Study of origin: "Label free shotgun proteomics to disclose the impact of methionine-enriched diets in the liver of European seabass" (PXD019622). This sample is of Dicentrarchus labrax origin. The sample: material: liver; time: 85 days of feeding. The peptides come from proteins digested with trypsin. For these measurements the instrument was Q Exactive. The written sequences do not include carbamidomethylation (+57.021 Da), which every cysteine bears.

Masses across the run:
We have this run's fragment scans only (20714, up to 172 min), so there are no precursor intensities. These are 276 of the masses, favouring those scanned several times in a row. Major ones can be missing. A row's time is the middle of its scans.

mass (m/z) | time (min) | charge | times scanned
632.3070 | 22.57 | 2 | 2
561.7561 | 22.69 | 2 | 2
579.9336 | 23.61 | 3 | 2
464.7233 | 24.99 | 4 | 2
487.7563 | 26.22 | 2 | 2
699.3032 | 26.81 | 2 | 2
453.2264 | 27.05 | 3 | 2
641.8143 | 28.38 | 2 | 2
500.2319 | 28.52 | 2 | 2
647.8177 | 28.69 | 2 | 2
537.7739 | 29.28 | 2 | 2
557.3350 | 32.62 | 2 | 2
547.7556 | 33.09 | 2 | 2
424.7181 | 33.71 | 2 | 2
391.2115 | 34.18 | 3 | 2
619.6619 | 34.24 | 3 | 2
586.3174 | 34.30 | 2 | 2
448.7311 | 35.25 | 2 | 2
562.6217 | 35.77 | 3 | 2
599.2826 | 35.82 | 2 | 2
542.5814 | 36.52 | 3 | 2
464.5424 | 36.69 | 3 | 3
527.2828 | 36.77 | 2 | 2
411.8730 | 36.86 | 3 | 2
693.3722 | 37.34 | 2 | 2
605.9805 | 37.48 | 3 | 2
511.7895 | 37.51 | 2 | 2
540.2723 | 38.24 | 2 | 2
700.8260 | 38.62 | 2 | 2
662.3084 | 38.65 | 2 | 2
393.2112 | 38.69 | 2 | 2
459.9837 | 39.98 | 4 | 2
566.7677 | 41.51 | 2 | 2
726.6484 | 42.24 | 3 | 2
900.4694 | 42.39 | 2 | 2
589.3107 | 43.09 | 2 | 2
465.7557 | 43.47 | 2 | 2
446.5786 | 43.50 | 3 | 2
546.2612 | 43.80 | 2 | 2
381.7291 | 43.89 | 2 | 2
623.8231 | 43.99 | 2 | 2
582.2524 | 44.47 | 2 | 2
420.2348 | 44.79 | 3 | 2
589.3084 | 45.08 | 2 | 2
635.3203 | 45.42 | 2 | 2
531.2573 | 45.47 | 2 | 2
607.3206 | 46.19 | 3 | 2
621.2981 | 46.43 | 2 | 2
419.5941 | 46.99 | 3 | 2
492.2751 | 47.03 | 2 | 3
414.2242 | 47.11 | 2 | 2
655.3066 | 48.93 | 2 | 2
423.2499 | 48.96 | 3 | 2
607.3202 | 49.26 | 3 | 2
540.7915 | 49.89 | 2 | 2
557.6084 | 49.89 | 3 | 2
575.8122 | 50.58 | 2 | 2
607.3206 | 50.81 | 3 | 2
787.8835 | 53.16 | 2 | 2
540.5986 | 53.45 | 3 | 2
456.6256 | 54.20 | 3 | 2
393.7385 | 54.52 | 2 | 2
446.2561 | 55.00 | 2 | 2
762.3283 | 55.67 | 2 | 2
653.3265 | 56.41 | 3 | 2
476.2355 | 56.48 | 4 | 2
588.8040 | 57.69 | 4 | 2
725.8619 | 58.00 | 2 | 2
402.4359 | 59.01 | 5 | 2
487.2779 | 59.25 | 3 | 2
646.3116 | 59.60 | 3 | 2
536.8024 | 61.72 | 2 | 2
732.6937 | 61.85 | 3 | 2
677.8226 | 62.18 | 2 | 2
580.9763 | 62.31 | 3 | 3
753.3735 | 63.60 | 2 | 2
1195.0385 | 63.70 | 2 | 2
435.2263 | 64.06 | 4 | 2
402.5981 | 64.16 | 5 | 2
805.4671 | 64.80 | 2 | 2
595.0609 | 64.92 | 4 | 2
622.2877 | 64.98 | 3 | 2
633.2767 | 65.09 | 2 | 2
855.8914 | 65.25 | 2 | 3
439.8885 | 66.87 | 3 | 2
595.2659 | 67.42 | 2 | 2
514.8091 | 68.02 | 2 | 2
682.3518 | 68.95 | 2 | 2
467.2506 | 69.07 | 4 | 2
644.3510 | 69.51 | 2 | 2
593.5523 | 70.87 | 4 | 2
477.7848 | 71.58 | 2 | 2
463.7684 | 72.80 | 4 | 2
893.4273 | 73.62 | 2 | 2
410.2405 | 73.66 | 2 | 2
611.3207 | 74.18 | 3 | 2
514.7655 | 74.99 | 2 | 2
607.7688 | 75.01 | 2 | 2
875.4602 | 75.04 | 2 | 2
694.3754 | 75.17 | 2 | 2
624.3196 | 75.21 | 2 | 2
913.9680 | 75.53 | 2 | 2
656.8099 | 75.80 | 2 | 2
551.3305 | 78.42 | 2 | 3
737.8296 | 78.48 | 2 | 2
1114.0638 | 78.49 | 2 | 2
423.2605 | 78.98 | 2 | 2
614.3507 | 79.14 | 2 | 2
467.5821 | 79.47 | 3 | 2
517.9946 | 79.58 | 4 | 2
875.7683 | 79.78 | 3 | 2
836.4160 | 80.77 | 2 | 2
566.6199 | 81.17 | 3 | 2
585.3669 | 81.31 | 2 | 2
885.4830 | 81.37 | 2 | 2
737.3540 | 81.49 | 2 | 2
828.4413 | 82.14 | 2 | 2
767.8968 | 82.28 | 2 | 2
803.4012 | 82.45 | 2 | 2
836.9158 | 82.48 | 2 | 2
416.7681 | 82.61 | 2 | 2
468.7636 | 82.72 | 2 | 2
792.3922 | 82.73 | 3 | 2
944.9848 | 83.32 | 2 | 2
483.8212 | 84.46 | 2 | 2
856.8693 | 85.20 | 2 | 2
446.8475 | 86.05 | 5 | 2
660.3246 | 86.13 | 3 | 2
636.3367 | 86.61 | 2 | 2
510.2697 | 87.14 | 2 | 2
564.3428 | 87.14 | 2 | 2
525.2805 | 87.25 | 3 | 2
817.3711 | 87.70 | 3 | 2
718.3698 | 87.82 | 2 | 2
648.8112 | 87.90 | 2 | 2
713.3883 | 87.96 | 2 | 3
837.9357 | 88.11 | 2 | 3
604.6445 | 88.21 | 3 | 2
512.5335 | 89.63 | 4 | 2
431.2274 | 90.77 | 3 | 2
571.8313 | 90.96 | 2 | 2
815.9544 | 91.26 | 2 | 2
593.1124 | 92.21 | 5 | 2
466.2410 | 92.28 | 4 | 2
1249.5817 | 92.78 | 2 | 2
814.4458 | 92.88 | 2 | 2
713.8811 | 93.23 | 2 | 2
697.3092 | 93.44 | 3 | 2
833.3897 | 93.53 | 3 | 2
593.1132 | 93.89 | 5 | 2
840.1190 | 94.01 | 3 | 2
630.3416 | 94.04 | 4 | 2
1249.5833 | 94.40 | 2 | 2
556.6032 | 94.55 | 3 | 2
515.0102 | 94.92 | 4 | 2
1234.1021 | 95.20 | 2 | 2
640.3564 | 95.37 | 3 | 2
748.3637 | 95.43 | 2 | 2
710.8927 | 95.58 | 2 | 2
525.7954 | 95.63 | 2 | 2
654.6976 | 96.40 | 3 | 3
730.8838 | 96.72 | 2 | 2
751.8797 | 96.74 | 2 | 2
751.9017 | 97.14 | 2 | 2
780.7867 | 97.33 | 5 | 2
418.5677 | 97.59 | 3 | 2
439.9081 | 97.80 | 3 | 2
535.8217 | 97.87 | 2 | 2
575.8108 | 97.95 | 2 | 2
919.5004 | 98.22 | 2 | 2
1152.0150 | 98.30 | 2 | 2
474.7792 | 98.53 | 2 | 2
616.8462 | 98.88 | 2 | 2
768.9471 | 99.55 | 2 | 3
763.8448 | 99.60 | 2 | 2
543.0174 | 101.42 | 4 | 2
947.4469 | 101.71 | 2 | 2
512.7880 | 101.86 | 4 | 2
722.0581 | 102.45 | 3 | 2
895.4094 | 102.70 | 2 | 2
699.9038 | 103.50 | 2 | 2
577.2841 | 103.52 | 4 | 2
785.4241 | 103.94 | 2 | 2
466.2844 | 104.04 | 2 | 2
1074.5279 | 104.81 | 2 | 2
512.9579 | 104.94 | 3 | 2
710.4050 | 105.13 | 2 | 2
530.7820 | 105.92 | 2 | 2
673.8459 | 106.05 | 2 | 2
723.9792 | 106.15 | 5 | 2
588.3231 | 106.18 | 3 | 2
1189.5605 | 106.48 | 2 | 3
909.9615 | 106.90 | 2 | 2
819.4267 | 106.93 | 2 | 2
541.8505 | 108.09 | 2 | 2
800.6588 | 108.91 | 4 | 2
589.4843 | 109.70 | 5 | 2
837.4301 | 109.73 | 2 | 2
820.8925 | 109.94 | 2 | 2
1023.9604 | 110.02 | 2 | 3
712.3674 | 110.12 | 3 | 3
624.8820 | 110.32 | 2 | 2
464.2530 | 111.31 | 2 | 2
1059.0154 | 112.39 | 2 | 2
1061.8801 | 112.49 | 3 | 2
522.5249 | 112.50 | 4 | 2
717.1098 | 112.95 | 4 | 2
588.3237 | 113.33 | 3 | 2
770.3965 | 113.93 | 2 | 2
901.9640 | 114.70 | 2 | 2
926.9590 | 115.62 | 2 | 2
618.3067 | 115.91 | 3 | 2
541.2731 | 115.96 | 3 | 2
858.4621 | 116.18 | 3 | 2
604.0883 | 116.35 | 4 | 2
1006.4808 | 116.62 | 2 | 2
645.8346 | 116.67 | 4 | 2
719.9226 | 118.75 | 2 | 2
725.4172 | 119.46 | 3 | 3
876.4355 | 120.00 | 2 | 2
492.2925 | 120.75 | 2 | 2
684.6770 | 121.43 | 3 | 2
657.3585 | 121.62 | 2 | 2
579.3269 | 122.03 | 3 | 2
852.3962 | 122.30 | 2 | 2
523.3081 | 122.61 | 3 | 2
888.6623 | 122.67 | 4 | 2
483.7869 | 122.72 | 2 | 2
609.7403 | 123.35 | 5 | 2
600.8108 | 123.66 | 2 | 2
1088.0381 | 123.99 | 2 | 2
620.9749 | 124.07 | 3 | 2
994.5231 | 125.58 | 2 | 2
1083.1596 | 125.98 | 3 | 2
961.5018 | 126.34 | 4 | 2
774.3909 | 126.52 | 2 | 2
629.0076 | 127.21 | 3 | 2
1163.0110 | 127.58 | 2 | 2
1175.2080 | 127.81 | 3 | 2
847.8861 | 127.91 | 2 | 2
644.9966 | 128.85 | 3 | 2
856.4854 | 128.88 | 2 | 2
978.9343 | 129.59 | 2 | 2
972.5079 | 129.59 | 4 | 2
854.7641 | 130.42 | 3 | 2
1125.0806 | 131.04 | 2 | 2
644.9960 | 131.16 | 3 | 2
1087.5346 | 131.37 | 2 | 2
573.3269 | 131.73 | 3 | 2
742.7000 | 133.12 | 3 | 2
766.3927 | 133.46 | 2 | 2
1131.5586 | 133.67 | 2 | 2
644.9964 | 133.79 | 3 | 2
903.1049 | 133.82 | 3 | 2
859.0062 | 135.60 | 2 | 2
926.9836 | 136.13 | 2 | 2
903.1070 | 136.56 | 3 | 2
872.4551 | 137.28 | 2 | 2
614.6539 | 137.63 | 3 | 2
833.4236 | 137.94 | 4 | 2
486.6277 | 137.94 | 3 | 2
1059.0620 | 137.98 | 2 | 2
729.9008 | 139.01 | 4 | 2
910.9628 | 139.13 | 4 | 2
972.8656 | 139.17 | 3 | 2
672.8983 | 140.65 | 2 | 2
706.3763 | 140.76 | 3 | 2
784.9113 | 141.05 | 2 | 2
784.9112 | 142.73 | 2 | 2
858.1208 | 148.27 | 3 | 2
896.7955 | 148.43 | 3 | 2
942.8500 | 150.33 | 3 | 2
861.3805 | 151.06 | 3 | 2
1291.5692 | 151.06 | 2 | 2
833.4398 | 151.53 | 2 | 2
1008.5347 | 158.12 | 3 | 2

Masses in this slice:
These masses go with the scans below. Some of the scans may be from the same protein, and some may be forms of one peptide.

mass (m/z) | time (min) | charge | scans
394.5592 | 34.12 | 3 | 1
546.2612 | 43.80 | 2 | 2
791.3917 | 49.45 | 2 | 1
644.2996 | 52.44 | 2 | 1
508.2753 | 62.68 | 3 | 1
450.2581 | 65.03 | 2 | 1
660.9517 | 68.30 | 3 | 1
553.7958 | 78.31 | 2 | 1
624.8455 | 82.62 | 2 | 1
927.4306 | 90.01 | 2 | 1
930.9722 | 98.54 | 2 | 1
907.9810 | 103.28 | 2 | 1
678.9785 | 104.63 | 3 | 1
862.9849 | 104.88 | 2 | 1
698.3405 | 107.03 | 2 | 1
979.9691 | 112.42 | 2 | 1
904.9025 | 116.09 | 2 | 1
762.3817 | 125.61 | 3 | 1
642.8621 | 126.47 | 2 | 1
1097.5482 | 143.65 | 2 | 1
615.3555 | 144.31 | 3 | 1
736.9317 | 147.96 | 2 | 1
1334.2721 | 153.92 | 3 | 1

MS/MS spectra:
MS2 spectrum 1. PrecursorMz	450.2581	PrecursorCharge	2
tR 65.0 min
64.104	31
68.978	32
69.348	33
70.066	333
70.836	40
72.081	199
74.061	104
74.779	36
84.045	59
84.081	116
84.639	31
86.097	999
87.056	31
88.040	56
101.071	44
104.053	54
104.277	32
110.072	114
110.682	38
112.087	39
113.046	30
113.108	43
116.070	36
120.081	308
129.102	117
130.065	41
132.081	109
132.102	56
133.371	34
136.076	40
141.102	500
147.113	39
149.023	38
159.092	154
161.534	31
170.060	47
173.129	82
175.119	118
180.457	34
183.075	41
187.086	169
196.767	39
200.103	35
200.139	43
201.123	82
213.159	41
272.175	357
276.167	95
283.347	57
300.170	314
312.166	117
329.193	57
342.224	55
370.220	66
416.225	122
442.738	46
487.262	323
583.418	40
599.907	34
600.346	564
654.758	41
Peptide: LWLASPGR (confidence 98%)
Fragment annotation:
175.119,y1+
329.193,y3+
416.225,y4+
487.262,y5+
600.346,y6+
300.170,b2+
312.166,y3-NH3+
200.103,y4-NH3++
272.175,a2+
70.066,imm. P
86.097,imm. L/I
112.087,imm. R-NH3
159.092,imm. W

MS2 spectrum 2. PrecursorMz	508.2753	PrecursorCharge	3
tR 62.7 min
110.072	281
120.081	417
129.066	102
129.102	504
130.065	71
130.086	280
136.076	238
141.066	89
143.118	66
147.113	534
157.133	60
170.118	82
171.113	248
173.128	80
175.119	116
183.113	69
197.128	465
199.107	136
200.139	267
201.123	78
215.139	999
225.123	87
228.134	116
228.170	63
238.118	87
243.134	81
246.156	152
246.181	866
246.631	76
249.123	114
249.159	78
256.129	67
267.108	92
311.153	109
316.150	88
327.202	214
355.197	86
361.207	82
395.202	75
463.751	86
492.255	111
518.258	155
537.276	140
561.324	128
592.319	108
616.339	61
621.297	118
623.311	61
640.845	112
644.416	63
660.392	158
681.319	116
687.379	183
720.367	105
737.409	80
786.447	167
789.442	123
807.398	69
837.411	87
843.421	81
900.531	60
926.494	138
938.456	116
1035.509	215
Peptide: ELPTGVHEVSIDVK (confidence 99%)
Fragment annotation:
147.113,y1+
246.181,y2+
361.207,y3+
561.324,y5+
660.392,y6+
789.442,y7+
926.494,y8+
463.751,y8++
592.319,y11++
640.845,y12++
243.134,b2+
129.102,y1-H2O+
130.086,y1-NH3+
228.170,y2-H2O+
225.123,b2-H2O+
215.139,a2+
238.118,int. PTG-H2O
256.129,int. PTG
316.150,int. EVS
355.197,int. PTGV
395.202,int. TGVH
492.255,int. PTGVH
621.297,int. PTGVHE
110.072,imm. H

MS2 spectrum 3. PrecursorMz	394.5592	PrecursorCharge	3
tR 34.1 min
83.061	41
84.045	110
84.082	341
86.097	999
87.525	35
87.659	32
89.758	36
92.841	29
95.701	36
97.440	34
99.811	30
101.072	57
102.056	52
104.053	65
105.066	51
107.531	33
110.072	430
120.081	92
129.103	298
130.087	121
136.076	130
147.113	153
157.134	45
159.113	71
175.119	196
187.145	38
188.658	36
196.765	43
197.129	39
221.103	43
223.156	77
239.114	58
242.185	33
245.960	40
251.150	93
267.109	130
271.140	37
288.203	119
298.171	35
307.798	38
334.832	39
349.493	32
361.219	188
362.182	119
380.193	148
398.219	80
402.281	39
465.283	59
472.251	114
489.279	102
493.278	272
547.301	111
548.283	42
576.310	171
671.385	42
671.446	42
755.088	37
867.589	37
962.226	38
Peptide: HEILLSQSVR (confidence 99%)
Fragment annotation:
175.119,y1+
361.219,y3+
489.279,y4+
576.310,y5+
267.109,b2+
380.193,b3+
493.278,b4+
472.251,y4-NH3+
671.385,y6-H2O+
362.182,b3-H2O+
239.114,a2+
465.283,a4+
84.045,imm. E-H2O
86.097,imm. L/I
101.072,imm. Q
102.056,imm. E
110.072,imm. H

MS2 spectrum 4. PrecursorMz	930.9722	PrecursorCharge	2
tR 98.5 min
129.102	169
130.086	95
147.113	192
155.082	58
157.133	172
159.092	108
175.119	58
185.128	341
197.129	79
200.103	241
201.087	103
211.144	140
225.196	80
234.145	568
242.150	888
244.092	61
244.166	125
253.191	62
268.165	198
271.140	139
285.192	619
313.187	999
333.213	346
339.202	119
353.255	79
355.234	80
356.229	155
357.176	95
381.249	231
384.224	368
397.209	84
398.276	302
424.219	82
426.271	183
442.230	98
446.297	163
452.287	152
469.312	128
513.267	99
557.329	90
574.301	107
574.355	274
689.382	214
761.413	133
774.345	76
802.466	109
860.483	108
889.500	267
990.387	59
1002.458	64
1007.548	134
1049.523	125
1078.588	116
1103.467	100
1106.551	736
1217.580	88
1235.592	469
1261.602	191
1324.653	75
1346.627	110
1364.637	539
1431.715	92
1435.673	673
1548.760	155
Peptide: LAGALAEEGCSLDQIVSK (confidence 99%)
Fragment annotation:
147.113,y1+
234.145,y2+
333.213,y3+
446.297,y4+
574.355,y5+
689.382,y6+
802.466,y7+
889.500,y8+
1049.523,y9+
1106.551,y10+
1235.592,y11+
1364.637,y12+
1435.673,y13+
1548.760,y14+
185.128,b2+
242.150,b3+
313.187,b4+
426.271,b5+
129.102,y1-H2O+
130.086,y1-NH3+
557.329,y5-NH3+
1217.580,y11-H2O+
1346.627,y12-H2O+
157.133,a2+
285.192,a4+
398.276,a5+
200.103,int. AGA
201.087,int. AE
244.092,int. DQ
357.176,int. LDQ

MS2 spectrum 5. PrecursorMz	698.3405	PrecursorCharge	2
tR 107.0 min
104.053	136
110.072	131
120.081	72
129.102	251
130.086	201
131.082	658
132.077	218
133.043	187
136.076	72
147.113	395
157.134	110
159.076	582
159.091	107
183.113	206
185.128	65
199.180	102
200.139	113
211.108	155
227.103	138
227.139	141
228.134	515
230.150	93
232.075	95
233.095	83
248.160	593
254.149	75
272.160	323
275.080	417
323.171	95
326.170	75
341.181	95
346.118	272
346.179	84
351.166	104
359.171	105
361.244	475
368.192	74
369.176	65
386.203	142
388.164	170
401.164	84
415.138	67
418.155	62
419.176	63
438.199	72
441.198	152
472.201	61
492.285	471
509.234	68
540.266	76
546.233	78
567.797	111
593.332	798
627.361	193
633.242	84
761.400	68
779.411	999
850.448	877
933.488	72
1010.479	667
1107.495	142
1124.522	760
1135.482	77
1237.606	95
Peptide: SAINCAWTMLTK (confidence 99%)
Fragment annotation:
147.113,y1+
248.160,y2+
361.244,y3+
492.285,y4+
593.332,y5+
779.411,y6+
850.448,y7+
1010.479,y8+
1124.522,y9+
1237.606,y10+
159.076,b2+
272.160,b3+
386.203,b4+
546.233,b5+
129.102,y1-H2O+
130.086,y1-NH3+
230.150,y2-H2O+
761.400,y6-H2O+
1107.495,y9-NH3+
254.149,b3-H2O+
368.192,b4-H2O+
369.176,b4-NH3+
131.082,a2+
157.134,int. AI-CO
185.128,int. AI
200.139,int. IN-CO
228.134,int. IN
232.075,int. CA
233.095,int. TM
275.080,int. NC
346.118,int. NCA
346.179,int. TML
359.171,int. AWT
388.164,int. INC
401.164,int. WTM-H2O
418.155,int. CAW
419.176,int. WTM
104.053,imm. M
133.043,imm. C(cam)
159.091,imm. W

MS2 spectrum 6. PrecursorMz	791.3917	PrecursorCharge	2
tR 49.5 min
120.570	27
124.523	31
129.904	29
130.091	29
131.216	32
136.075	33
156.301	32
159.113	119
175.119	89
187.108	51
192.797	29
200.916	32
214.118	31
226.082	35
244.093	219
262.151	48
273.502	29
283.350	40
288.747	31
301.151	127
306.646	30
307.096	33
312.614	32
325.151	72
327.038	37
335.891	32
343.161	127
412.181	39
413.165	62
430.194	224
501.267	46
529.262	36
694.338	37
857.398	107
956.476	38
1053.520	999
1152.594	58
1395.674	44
Peptide: SVNEVPVYTTTESR (confidence 99%)
Fragment annotation:
175.119,y1+
262.151,y2+
694.338,y6+
857.398,y7+
956.476,y8+
1053.520,y9+
1152.594,y10+
1395.674,y12+
187.108,b2+
301.151,b3+
430.194,b4+
529.262,b5+
412.181,b4-H2O+
413.165,b4-NH3+
159.113,a2+
501.267,a5+
214.118,int. VN
226.082,int. NE-H2O
244.093,int. NE
325.151,int. VNE-H2O
343.161,int. VNE
136.075,imm. Y

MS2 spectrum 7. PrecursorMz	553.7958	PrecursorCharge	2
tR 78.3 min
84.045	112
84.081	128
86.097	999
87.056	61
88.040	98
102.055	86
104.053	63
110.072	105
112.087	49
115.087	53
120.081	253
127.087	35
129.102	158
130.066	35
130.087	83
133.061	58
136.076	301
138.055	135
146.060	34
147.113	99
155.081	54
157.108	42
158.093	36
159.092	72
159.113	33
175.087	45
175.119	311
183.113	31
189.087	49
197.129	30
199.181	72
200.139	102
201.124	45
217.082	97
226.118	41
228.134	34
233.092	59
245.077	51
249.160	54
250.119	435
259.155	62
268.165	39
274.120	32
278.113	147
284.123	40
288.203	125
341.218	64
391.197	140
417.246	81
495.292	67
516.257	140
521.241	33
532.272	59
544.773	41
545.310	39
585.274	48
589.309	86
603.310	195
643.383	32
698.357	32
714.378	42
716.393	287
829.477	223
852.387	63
Peptide: NYILADELR (confidence 99%)
Fragment annotation:
175.119,y1+
288.203,y2+
417.246,y3+
532.272,y4+
603.310,y5+
716.393,y6+
829.477,y7+
278.113,b2+
391.197,b3+
157.108,y1-H2O+
158.093,y1-NH3+
87.056,a1+
250.119,a2+
217.082,int. DE-CO
245.077,int. DE
84.045,imm. E-H2O
86.097,imm. L/I
88.040,imm. D
102.055,imm. E
112.087,imm. R-NH3
136.076,imm. Y

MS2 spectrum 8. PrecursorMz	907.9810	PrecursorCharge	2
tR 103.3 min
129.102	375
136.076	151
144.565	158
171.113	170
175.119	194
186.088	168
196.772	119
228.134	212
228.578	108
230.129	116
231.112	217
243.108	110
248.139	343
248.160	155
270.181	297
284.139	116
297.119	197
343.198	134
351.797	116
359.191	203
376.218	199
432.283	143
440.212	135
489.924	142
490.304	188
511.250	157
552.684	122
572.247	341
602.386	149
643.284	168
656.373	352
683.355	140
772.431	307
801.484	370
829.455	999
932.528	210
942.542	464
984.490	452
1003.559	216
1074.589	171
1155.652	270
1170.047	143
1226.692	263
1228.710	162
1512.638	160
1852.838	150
Peptide: QFANQANVIGPWIQTK (confidence 90%)
Fragment annotation:
248.160,y2+
376.218,y3+
772.431,y6+
829.455,y7+
942.542,y8+
1155.652,y10+
1226.692,y11+
129.102,y1-H2O+
359.191,y3-NH3+
572.247,b5-NH3+
643.284,b6-NH3+
248.139,a2+
270.181,int. VIG
343.198,int. IQT

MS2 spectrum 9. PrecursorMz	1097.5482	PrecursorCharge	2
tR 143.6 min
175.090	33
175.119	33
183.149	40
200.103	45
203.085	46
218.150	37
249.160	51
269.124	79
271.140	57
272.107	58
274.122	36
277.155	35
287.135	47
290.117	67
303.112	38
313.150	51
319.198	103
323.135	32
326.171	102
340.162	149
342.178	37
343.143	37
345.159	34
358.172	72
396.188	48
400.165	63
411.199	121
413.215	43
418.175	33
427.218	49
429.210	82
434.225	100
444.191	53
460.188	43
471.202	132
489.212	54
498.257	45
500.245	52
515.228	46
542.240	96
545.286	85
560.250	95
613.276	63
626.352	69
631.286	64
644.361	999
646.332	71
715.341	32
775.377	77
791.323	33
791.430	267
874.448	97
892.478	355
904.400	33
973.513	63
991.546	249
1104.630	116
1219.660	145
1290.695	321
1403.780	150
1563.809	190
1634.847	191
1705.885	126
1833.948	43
Peptide: MASAGAAACIADIVTFPLDTAK (confidence 99%)
Fragment annotation:
218.150,y2+
319.198,y3+
434.225,y4+
644.361,y6+
791.430,y7+
892.478,y8+
991.546,y9+
1104.630,y10+
1219.660,y11+
1290.695,y12+
1403.780,y13+
1563.809,y14+
1634.847,y15+
1705.885,y16+
1833.948,y18+
203.085,b2+
290.117,b3+
418.175,b5+
489.212,b6+
560.250,b7+
631.286,b8+
791.323,b9+
904.400,b10+
626.352,y6-H2O+
272.107,b3-H2O+
343.143,b4-H2O+
400.165,b5-H2O+
471.202,b6-H2O+
542.240,b7-H2O+
613.276,b8-H2O+
175.090,a2+
200.103,int. AGA
271.140,int. AGAA
274.122,int. CI
287.135,int. ASAG
303.112,int. AAC
326.171,int. PLD
345.159,int. ACI
427.218,int. PLDT
460.188,int. CIAD
498.257,int. PLDTA

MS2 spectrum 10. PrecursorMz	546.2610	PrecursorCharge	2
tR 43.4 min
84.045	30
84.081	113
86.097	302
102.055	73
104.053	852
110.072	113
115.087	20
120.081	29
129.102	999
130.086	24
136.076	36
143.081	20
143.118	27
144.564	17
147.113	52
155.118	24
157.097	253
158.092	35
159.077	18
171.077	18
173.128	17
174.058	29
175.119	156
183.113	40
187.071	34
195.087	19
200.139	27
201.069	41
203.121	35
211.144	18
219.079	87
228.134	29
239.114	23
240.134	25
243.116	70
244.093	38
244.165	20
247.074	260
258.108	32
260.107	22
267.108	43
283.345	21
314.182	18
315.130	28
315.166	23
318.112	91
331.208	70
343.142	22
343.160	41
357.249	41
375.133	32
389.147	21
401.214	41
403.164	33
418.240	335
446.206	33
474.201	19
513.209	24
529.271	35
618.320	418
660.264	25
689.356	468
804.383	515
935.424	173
Peptide: GVMDAAESGVR (confidence 99%)
Fragment annotation:
175.119,y1+
331.208,y3+
418.240,y4+
618.320,y6+
689.356,y7+
804.383,y8+
935.424,y9+
157.097,b2+
403.164,b4+
474.201,b5+
158.092,y1-NH3+
314.182,y3-NH3+
401.214,y4-NH3+
529.271,y5-H2O+
129.102,a2+
446.206,a5+
115.087,int. AA-CO
143.081,int. AA
159.077,int. DA-CO
187.071,int. DA
219.079,int. MD-CO
247.074,int. MD
258.108,int. DAA
318.112,int. MDA
389.147,int. MDAA
84.045,imm. E-H2O
102.055,imm. E
104.053,imm. M

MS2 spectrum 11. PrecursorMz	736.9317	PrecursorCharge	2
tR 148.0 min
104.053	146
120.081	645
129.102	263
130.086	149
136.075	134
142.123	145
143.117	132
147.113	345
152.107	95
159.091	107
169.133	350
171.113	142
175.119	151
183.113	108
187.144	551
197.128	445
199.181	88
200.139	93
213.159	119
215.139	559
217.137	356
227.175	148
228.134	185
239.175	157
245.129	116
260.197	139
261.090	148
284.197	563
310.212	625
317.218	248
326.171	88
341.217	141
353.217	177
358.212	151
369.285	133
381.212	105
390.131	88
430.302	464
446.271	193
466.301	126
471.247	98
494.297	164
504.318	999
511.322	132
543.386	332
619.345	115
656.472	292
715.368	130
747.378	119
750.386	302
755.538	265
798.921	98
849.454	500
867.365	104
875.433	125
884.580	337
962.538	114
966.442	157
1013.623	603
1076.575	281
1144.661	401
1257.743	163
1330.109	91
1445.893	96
Peptide: LGLLNIVMDPFLK (confidence 99%)
Fragment annotation:
147.113,y1+
260.197,y2+
504.318,y4+
619.345,y5+
750.386,y6+
849.454,y7+
962.538,y8+
1076.575,y9+
171.113,b2+
284.197,b3+
511.322,b5+
129.102,y1-H2O+
130.086,y1-NH3+
494.297,b5-NH3+
143.117,a2+
341.217,int. LLN
358.212,int. PFL
104.053,imm. M
120.081,imm. F

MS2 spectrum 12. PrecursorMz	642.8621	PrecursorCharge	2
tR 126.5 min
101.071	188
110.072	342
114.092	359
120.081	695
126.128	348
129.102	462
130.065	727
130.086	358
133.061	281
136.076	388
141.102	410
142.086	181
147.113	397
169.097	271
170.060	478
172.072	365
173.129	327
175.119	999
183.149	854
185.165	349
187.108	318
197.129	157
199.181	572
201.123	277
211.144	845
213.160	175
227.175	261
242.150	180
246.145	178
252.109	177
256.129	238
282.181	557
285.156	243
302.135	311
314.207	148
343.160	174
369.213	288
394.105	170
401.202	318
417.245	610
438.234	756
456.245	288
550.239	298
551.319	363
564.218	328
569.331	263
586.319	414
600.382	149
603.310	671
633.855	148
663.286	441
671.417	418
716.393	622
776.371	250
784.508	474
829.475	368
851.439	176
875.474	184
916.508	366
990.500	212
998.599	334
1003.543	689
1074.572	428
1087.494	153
Peptide: unknown

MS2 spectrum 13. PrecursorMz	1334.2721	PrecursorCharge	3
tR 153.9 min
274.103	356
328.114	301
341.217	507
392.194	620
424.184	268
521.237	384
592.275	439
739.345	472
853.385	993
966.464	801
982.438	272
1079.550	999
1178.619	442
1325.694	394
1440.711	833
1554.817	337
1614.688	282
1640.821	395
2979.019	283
Peptide: NILPDDGEQSEGTEEMTGDINDSIDFVLLNFAEMNK (confidence 90%)
Fragment annotation:
392.194,y3+
521.237,y4+
592.275,y5+
739.345,y6+
853.385,y7+
966.464,y8+
1079.550,y9+
1178.619,y10+
1325.694,y11+
1440.711,y12+
1640.821,y14+
341.217,b3+
982.438,b9+
1614.688,b15+
274.103,int. SEG
328.114,int. PDD

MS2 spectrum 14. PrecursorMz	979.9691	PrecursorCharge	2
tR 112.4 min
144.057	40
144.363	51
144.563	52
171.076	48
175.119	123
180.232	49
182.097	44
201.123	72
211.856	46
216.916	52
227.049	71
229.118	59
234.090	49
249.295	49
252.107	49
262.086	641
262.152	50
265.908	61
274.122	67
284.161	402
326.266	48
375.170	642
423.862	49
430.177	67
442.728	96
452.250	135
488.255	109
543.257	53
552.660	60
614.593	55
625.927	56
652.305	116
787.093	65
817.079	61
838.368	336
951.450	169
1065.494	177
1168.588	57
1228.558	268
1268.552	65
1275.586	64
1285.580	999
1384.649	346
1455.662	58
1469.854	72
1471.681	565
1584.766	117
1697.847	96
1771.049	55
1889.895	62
Peptide: TCLISVGYNLGENEFSR (confidence 99%)
Fragment annotation:
175.119,y1+
262.152,y2+
652.305,y5+
838.368,y7+
951.450,y8+
1065.494,y9+
1228.558,y10+
1285.580,y11+
1384.649,y12+
1471.681,y13+
1584.766,y14+
1697.847,y15+
262.086,b2+
375.170,b3+
488.255,b4+
1268.552,y11-NH3+
234.090,a2+
201.123,int. IS
274.122,int. CL

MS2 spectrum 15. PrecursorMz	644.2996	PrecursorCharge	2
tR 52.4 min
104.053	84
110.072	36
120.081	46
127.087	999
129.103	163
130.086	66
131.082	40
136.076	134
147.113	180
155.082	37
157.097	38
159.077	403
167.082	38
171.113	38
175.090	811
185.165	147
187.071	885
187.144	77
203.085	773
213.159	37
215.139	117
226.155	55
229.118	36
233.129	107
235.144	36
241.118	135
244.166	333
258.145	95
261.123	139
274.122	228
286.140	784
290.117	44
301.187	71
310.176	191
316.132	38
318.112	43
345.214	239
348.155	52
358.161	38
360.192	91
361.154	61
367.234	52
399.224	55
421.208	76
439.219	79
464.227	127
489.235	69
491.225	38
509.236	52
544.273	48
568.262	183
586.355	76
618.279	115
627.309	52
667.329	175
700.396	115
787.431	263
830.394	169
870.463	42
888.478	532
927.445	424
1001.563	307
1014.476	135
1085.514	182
Peptide: AMASPYVEEYK (confidence 99%)
Fragment annotation:
147.113,y1+
310.176,y2+
439.219,y3+
568.262,y4+
667.329,y5+
830.394,y6+
927.445,y7+
464.227,y7++
1014.476,y8+
1085.514,y9+
203.085,b2+
274.122,b3+
361.154,b4+
129.103,y1-H2O+
130.086,y1-NH3+
421.208,y3-H2O+
175.090,a2+
290.117,int. MAS
348.155,int. SPY
358.161,int. VEE
360.192,int. PYV
489.235,int. PYVE
618.279,int. PYVEE
104.053,imm. M
136.076,imm. Y
Likely also present: DAVITSNGALTPK [z=2] - b2+ 187.071, y2+ 244.166, b3+ 286.140, y3+ 345.214, b4+ 399.224, y6+ 586.355, y7+ 700.396, y8+ 787.431, y9+ 888.478, y10+ 1001.563

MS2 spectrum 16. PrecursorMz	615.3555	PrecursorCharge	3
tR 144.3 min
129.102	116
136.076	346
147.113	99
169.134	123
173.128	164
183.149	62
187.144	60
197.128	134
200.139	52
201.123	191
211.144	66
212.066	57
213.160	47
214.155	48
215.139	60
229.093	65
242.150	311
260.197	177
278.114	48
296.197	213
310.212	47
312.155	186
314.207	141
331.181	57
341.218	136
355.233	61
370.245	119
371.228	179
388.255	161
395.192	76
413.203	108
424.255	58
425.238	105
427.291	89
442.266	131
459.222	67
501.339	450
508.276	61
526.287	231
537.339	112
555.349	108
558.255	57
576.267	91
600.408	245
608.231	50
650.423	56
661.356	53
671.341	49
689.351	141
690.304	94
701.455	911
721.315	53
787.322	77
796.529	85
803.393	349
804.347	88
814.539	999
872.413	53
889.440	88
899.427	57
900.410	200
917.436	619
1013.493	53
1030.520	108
Peptide: IPVDTYNNILTVLQLK (confidence 95%)
Fragment annotation:
147.113,y1+
260.197,y2+
388.255,y3+
501.339,y4+
600.408,y5+
701.455,y6+
814.539,y7+
211.144,b2+
310.212,b3+
425.238,b4+
526.287,b5+
689.351,b6+
803.393,b7+
917.436,b8+
1030.520,b9+
129.102,y1-H2O+
370.245,y3-H2O+
371.228,y3-NH3+
796.529,y7-H2O+
508.276,b5-H2O+
671.341,b6-H2O+
899.427,b8-H2O+
900.410,b8-NH3+
1013.493,b9-NH3+
183.149,a2+
661.356,a6+
889.440,a8+
169.134,int. PV-CO
173.128,int. TV-CO
187.144,int. LT-CO
197.128,int. PV
201.123,int. TV
213.160,int. VL
214.155,int. LQ-CO
215.139,int. LT
229.093,int. NN
242.150,int. LQ
278.114,int. YN
296.197,int. LTV-H2O
312.155,int. PVD
314.207,int. LTV
341.218,int. NIL
355.233,int. LQL
413.203,int. PVDT
427.291,int. ILTV
442.266,int. NILT
576.267,int. PVDTY
136.076,imm. Y

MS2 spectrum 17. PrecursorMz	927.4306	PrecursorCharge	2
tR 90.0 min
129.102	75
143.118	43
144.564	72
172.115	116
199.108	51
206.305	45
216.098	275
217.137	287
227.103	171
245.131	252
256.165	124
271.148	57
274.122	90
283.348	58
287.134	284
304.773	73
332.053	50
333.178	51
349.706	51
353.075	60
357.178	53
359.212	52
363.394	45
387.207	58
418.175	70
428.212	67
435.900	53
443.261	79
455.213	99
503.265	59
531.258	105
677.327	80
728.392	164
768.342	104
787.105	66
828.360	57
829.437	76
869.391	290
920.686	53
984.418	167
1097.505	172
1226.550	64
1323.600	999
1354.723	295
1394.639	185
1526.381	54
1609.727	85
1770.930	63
Peptide: MISQAPELDTAM[+15.9949]NFNR (confidence 99%)
Fragment annotation:
768.342,y6+
869.391,y7+
984.418,y8+
1097.505,y9+
1226.550,y10+
1323.600,y11+
1394.639,y12+
1609.727,y14+
245.131,b2+
531.258,b5+
217.137,a2+
503.265,a5+
199.108,int. PE-CO
216.098,int. SQ
227.103,int. PE
287.134,int. SQA
455.213,int. PELD

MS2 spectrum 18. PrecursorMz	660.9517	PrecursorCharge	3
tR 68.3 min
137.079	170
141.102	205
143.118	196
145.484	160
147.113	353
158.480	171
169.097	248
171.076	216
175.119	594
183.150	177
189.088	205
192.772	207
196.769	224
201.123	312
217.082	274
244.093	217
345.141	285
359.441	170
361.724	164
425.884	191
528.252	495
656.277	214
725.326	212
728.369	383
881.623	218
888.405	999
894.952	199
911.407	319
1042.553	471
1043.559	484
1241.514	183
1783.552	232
Peptide: TDQMCICAICTVSEHR (confidence 90%)
Fragment annotation:
175.119,y1+
528.252,y4+
728.369,y6+
888.405,y7+
217.082,b2+
345.141,b3+
189.088,a2+

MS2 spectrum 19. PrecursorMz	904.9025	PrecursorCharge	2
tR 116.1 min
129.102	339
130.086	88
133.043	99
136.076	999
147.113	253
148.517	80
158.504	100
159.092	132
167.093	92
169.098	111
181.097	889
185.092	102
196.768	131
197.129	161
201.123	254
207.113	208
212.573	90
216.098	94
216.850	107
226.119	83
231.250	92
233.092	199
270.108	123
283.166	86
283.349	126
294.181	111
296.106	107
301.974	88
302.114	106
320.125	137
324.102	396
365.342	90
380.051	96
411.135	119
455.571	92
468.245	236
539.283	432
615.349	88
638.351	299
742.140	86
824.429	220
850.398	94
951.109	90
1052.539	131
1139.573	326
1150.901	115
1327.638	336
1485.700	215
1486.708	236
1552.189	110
Peptide: YCSAGMSDLWVASSFK (confidence 99%)
Fragment annotation:
147.113,y1+
294.181,y2+
468.245,y4+
539.283,y5+
638.351,y6+
824.429,y7+
1052.539,y9+
1139.573,y10+
1327.638,y12+
1485.700,y14+
324.102,b2+
411.135,b3+
129.102,y1-H2O+
130.086,y1-NH3+
296.106,a2+
216.098,int. SAG
133.043,imm. C(cam)
136.076,imm. Y
159.092,imm. W
1486.708,y14+ isotope

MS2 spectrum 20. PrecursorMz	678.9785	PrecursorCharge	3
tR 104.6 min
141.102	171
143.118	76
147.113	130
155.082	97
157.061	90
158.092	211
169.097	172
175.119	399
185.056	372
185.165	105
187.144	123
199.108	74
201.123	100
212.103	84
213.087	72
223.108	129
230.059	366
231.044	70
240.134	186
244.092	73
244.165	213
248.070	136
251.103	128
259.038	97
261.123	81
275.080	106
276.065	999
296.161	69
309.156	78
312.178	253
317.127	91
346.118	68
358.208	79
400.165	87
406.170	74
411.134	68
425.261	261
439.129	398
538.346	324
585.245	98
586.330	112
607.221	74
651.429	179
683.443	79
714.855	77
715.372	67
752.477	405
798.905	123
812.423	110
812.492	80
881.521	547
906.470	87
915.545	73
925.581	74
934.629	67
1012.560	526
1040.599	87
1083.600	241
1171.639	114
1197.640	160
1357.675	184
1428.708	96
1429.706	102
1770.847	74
Peptide: CDYPAACNAMETLLIHR (confidence 99%)
Fragment annotation:
175.119,y1+
312.178,y2+
425.261,y3+
538.346,y4+
651.429,y5+
752.477,y6+
881.521,y7+
1012.560,y8+
1083.600,y9+
1197.640,y10+
1357.675,y11+
1428.708,y12+
714.855,y12++
798.905,y14++
276.065,b2+
439.129,b3+
607.221,b5+
158.092,y1-NH3+
248.070,a2+
411.134,a3+
141.102,int. PA-CO
169.097,int. PA
240.134,int. PAA
261.123,int. YP
275.080,int. CN
317.127,int. NAM
346.118,int. ACN
400.165,int. PAAC
585.245,int. PAACNA
1429.706,y12+ isotope

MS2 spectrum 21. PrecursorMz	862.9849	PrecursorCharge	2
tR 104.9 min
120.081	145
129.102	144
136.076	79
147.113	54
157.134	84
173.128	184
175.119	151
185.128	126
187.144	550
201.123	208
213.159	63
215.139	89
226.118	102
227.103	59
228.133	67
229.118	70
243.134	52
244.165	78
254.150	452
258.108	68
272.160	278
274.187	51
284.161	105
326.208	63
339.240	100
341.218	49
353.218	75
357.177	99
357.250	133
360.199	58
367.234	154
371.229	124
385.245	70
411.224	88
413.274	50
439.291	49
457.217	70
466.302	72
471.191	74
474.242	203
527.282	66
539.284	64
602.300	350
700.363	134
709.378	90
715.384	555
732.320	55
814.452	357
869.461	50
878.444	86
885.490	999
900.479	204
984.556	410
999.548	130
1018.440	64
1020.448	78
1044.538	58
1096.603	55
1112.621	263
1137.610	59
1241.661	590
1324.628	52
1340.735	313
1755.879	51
Peptide: LASIVEQVAVLQNQGR (confidence 99%)
Fragment annotation:
175.119,y1+
360.199,y3+
474.242,y4+
602.300,y5+
715.384,y6+
814.452,y7+
885.490,y8+
984.556,y9+
1112.621,y10+
1241.661,y11+
1340.735,y12+
185.128,b2+
272.160,b3+
385.245,b4+
457.217,y4-NH3+
254.150,b3-H2O+
367.234,b4-H2O+
466.302,b5-H2O+
157.134,a2+
244.165,a3+
357.250,a4+
173.128,int. SI-CO
201.123,int. SI
213.159,int. IV
228.133,int. QV
229.118,int. VE
258.108,int. EQ
341.218,int. VLQ
357.177,int. VEQ
371.229,int. ASIV

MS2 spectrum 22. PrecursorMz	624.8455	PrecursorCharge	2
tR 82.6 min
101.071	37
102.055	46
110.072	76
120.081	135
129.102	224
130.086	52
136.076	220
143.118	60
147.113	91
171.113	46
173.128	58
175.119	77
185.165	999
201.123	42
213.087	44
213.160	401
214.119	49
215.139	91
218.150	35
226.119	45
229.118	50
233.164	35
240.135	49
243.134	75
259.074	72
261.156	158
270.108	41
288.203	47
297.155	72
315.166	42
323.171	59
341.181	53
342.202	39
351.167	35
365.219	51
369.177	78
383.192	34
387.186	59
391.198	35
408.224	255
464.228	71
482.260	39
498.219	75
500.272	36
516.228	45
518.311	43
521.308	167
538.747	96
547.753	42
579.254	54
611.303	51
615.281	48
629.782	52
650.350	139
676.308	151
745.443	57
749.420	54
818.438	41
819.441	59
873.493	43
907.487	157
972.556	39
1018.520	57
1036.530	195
Peptide: VLEGTVEIFNK (confidence 99%)
Fragment annotation:
147.113,y1+
261.156,y2+
408.224,y3+
521.308,y4+
650.350,y5+
749.420,y6+
907.487,y8+
1036.530,y9+
213.160,b2+
342.202,b3+
500.272,b5+
129.102,y1-H2O+
130.086,y1-NH3+
391.198,y3-NH3+
1018.520,y9-H2O+
482.260,b5-H2O+
185.165,a2+
173.128,int. TV-CO
201.123,int. TV
215.139,int. LE-CO
229.118,int. VE
243.134,int. LE
387.186,int. EGTV
102.055,imm. E
120.081,imm. F

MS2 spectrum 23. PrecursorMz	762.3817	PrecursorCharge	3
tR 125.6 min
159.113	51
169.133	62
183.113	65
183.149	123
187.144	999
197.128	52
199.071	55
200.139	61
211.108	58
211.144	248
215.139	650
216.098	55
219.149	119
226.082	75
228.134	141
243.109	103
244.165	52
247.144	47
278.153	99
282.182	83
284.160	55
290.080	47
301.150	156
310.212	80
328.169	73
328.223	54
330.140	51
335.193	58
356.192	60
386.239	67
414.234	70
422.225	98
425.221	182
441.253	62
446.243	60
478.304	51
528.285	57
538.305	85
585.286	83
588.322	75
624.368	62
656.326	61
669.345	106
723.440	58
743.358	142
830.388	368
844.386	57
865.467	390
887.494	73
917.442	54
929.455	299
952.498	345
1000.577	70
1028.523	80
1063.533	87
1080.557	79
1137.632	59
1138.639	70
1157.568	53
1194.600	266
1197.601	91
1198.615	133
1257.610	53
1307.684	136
Peptide: VSNLPLVSSACEVVSSAYSSTK (confidence 99%)
Fragment annotation:
335.193,y3+
422.225,y4+
585.286,y5+
656.326,y6+
743.358,y7+
830.388,y8+
929.455,y9+
1028.523,y10+
1157.568,y11+
301.150,b3+
414.234,b4+
624.368,b6+
723.440,b7+
1257.610,b12+
159.113,a2+
386.239,a4+
310.212,int. PLV

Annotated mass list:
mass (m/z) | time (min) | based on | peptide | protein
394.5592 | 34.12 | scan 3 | HEILLSQSVR | Delta-1-pyrroline-5-carboxylate synthase (A0A8C4I922)
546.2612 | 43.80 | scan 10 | GVMDAAESGVR | plin3
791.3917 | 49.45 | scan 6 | SVNEVPVYTTTESR | ftr82
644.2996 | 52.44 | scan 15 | AMASPYVEEYK | Apolipoprotein A-I (A0A8P4GDQ8)
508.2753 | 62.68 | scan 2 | ELPTGVHEVSIDVK | dsc2l
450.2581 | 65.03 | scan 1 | LWLASPGR | beta-N-acetylhexosaminidase (A0A8C4DY28)
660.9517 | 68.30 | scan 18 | TDQMCICAICTVSEHR | ftr82
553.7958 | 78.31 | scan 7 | NYILADELR | Actinin, alpha 1 (A0A8C4GJX6)
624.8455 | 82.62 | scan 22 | VLEGTVEIFNK | vps35
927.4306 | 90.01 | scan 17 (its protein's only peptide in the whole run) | MISQAPELDTAM[+15.9949]NFNR | c1qb (rests on one peptide)
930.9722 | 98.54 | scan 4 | LAGALAEEGCSLDQIVSK | tkfc
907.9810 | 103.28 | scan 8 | QFANQANVIGPWIQTK | Actinin, alpha 1 (A0A8C4GJX6)
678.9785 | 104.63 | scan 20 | CDYPAACNAMETLLIHR | Delta-1-pyrroline-5-carboxylate synthase (A0A8C4I922)
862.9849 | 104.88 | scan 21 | LASIVEQVAVLQNQGR | Delta-1-pyrroline-5-carboxylate synthase (A0A8C4I922)
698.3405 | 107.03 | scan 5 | SAINCAWTMLTK | ucp1
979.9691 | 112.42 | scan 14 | TCLISVGYNLGENEFSR | Actinin, alpha 1 (A0A8C4GJX6)
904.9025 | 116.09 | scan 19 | YCSAGMSDLWVASSFK | beta-N-acetylhexosaminidase (A0A8C4DY28)
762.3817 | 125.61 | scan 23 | VSNLPLVSSACEVVSSAYSSTK | plin3
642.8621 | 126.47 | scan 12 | no label | -
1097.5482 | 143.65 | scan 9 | MASAGAAACIADIVTFPLDTAK | ucp1
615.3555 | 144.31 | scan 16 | IPVDTYNNILTVLQLK | vps35
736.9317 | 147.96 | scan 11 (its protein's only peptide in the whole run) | LGLLNIVMDPFLK | gnpat (rests on one peptide)
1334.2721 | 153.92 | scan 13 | NILPDDGEQSEGTEEMTGDINDSIDFVLLNFAEMNK | vps35

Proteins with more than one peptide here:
- Scans 1 and 19: 2 peptides of beta-N-acetylhexosaminidase (A0A8C4DY28). These scans cover residues 164-171 and 237-252 of its 486 residues.
- Scans 3, 20 and 21: 3 peptides of Delta-1-pyrroline-5-carboxylate synthase (LOC127350395, A0A8C4I922). These scans cover residues 74-89, 108-117 and 587-603 of its 776 residues.
- Scans 5 and 9: 2 peptides of Dicarboxylate carrier UCP2 (ucp1, A0A8C4F8S6). These scans cover residues 17-38 and 249-260 of its 310 residues.
- Scans 6 and 18: 2 peptides of FinTRIM family, member 82 (ftr82, A0A8P4GAA8). These scans cover residues 167-182 and 360-373 of its 574 residues.
- Scans 7, 8 and 14: 3 peptides of Actinin, alpha 1 (A0A8C4GJX6). These scans cover residues 635-650, 801-817 and 864-872 of its 915 residues.
- Scans 10 and 23: 2 peptides of Perilipin (plin3, A0A8P4KHG9). These scans cover residues 29-50 and 58-68 of its 422 residues.
- Scans 13, 16 and 22: 3 peptides of Vacuolar protein sorting-associated protein 35 (vps35, A0A8P4KKY5). These scans cover residues 159-194, 374-384 and 406-421 of its 798 residues.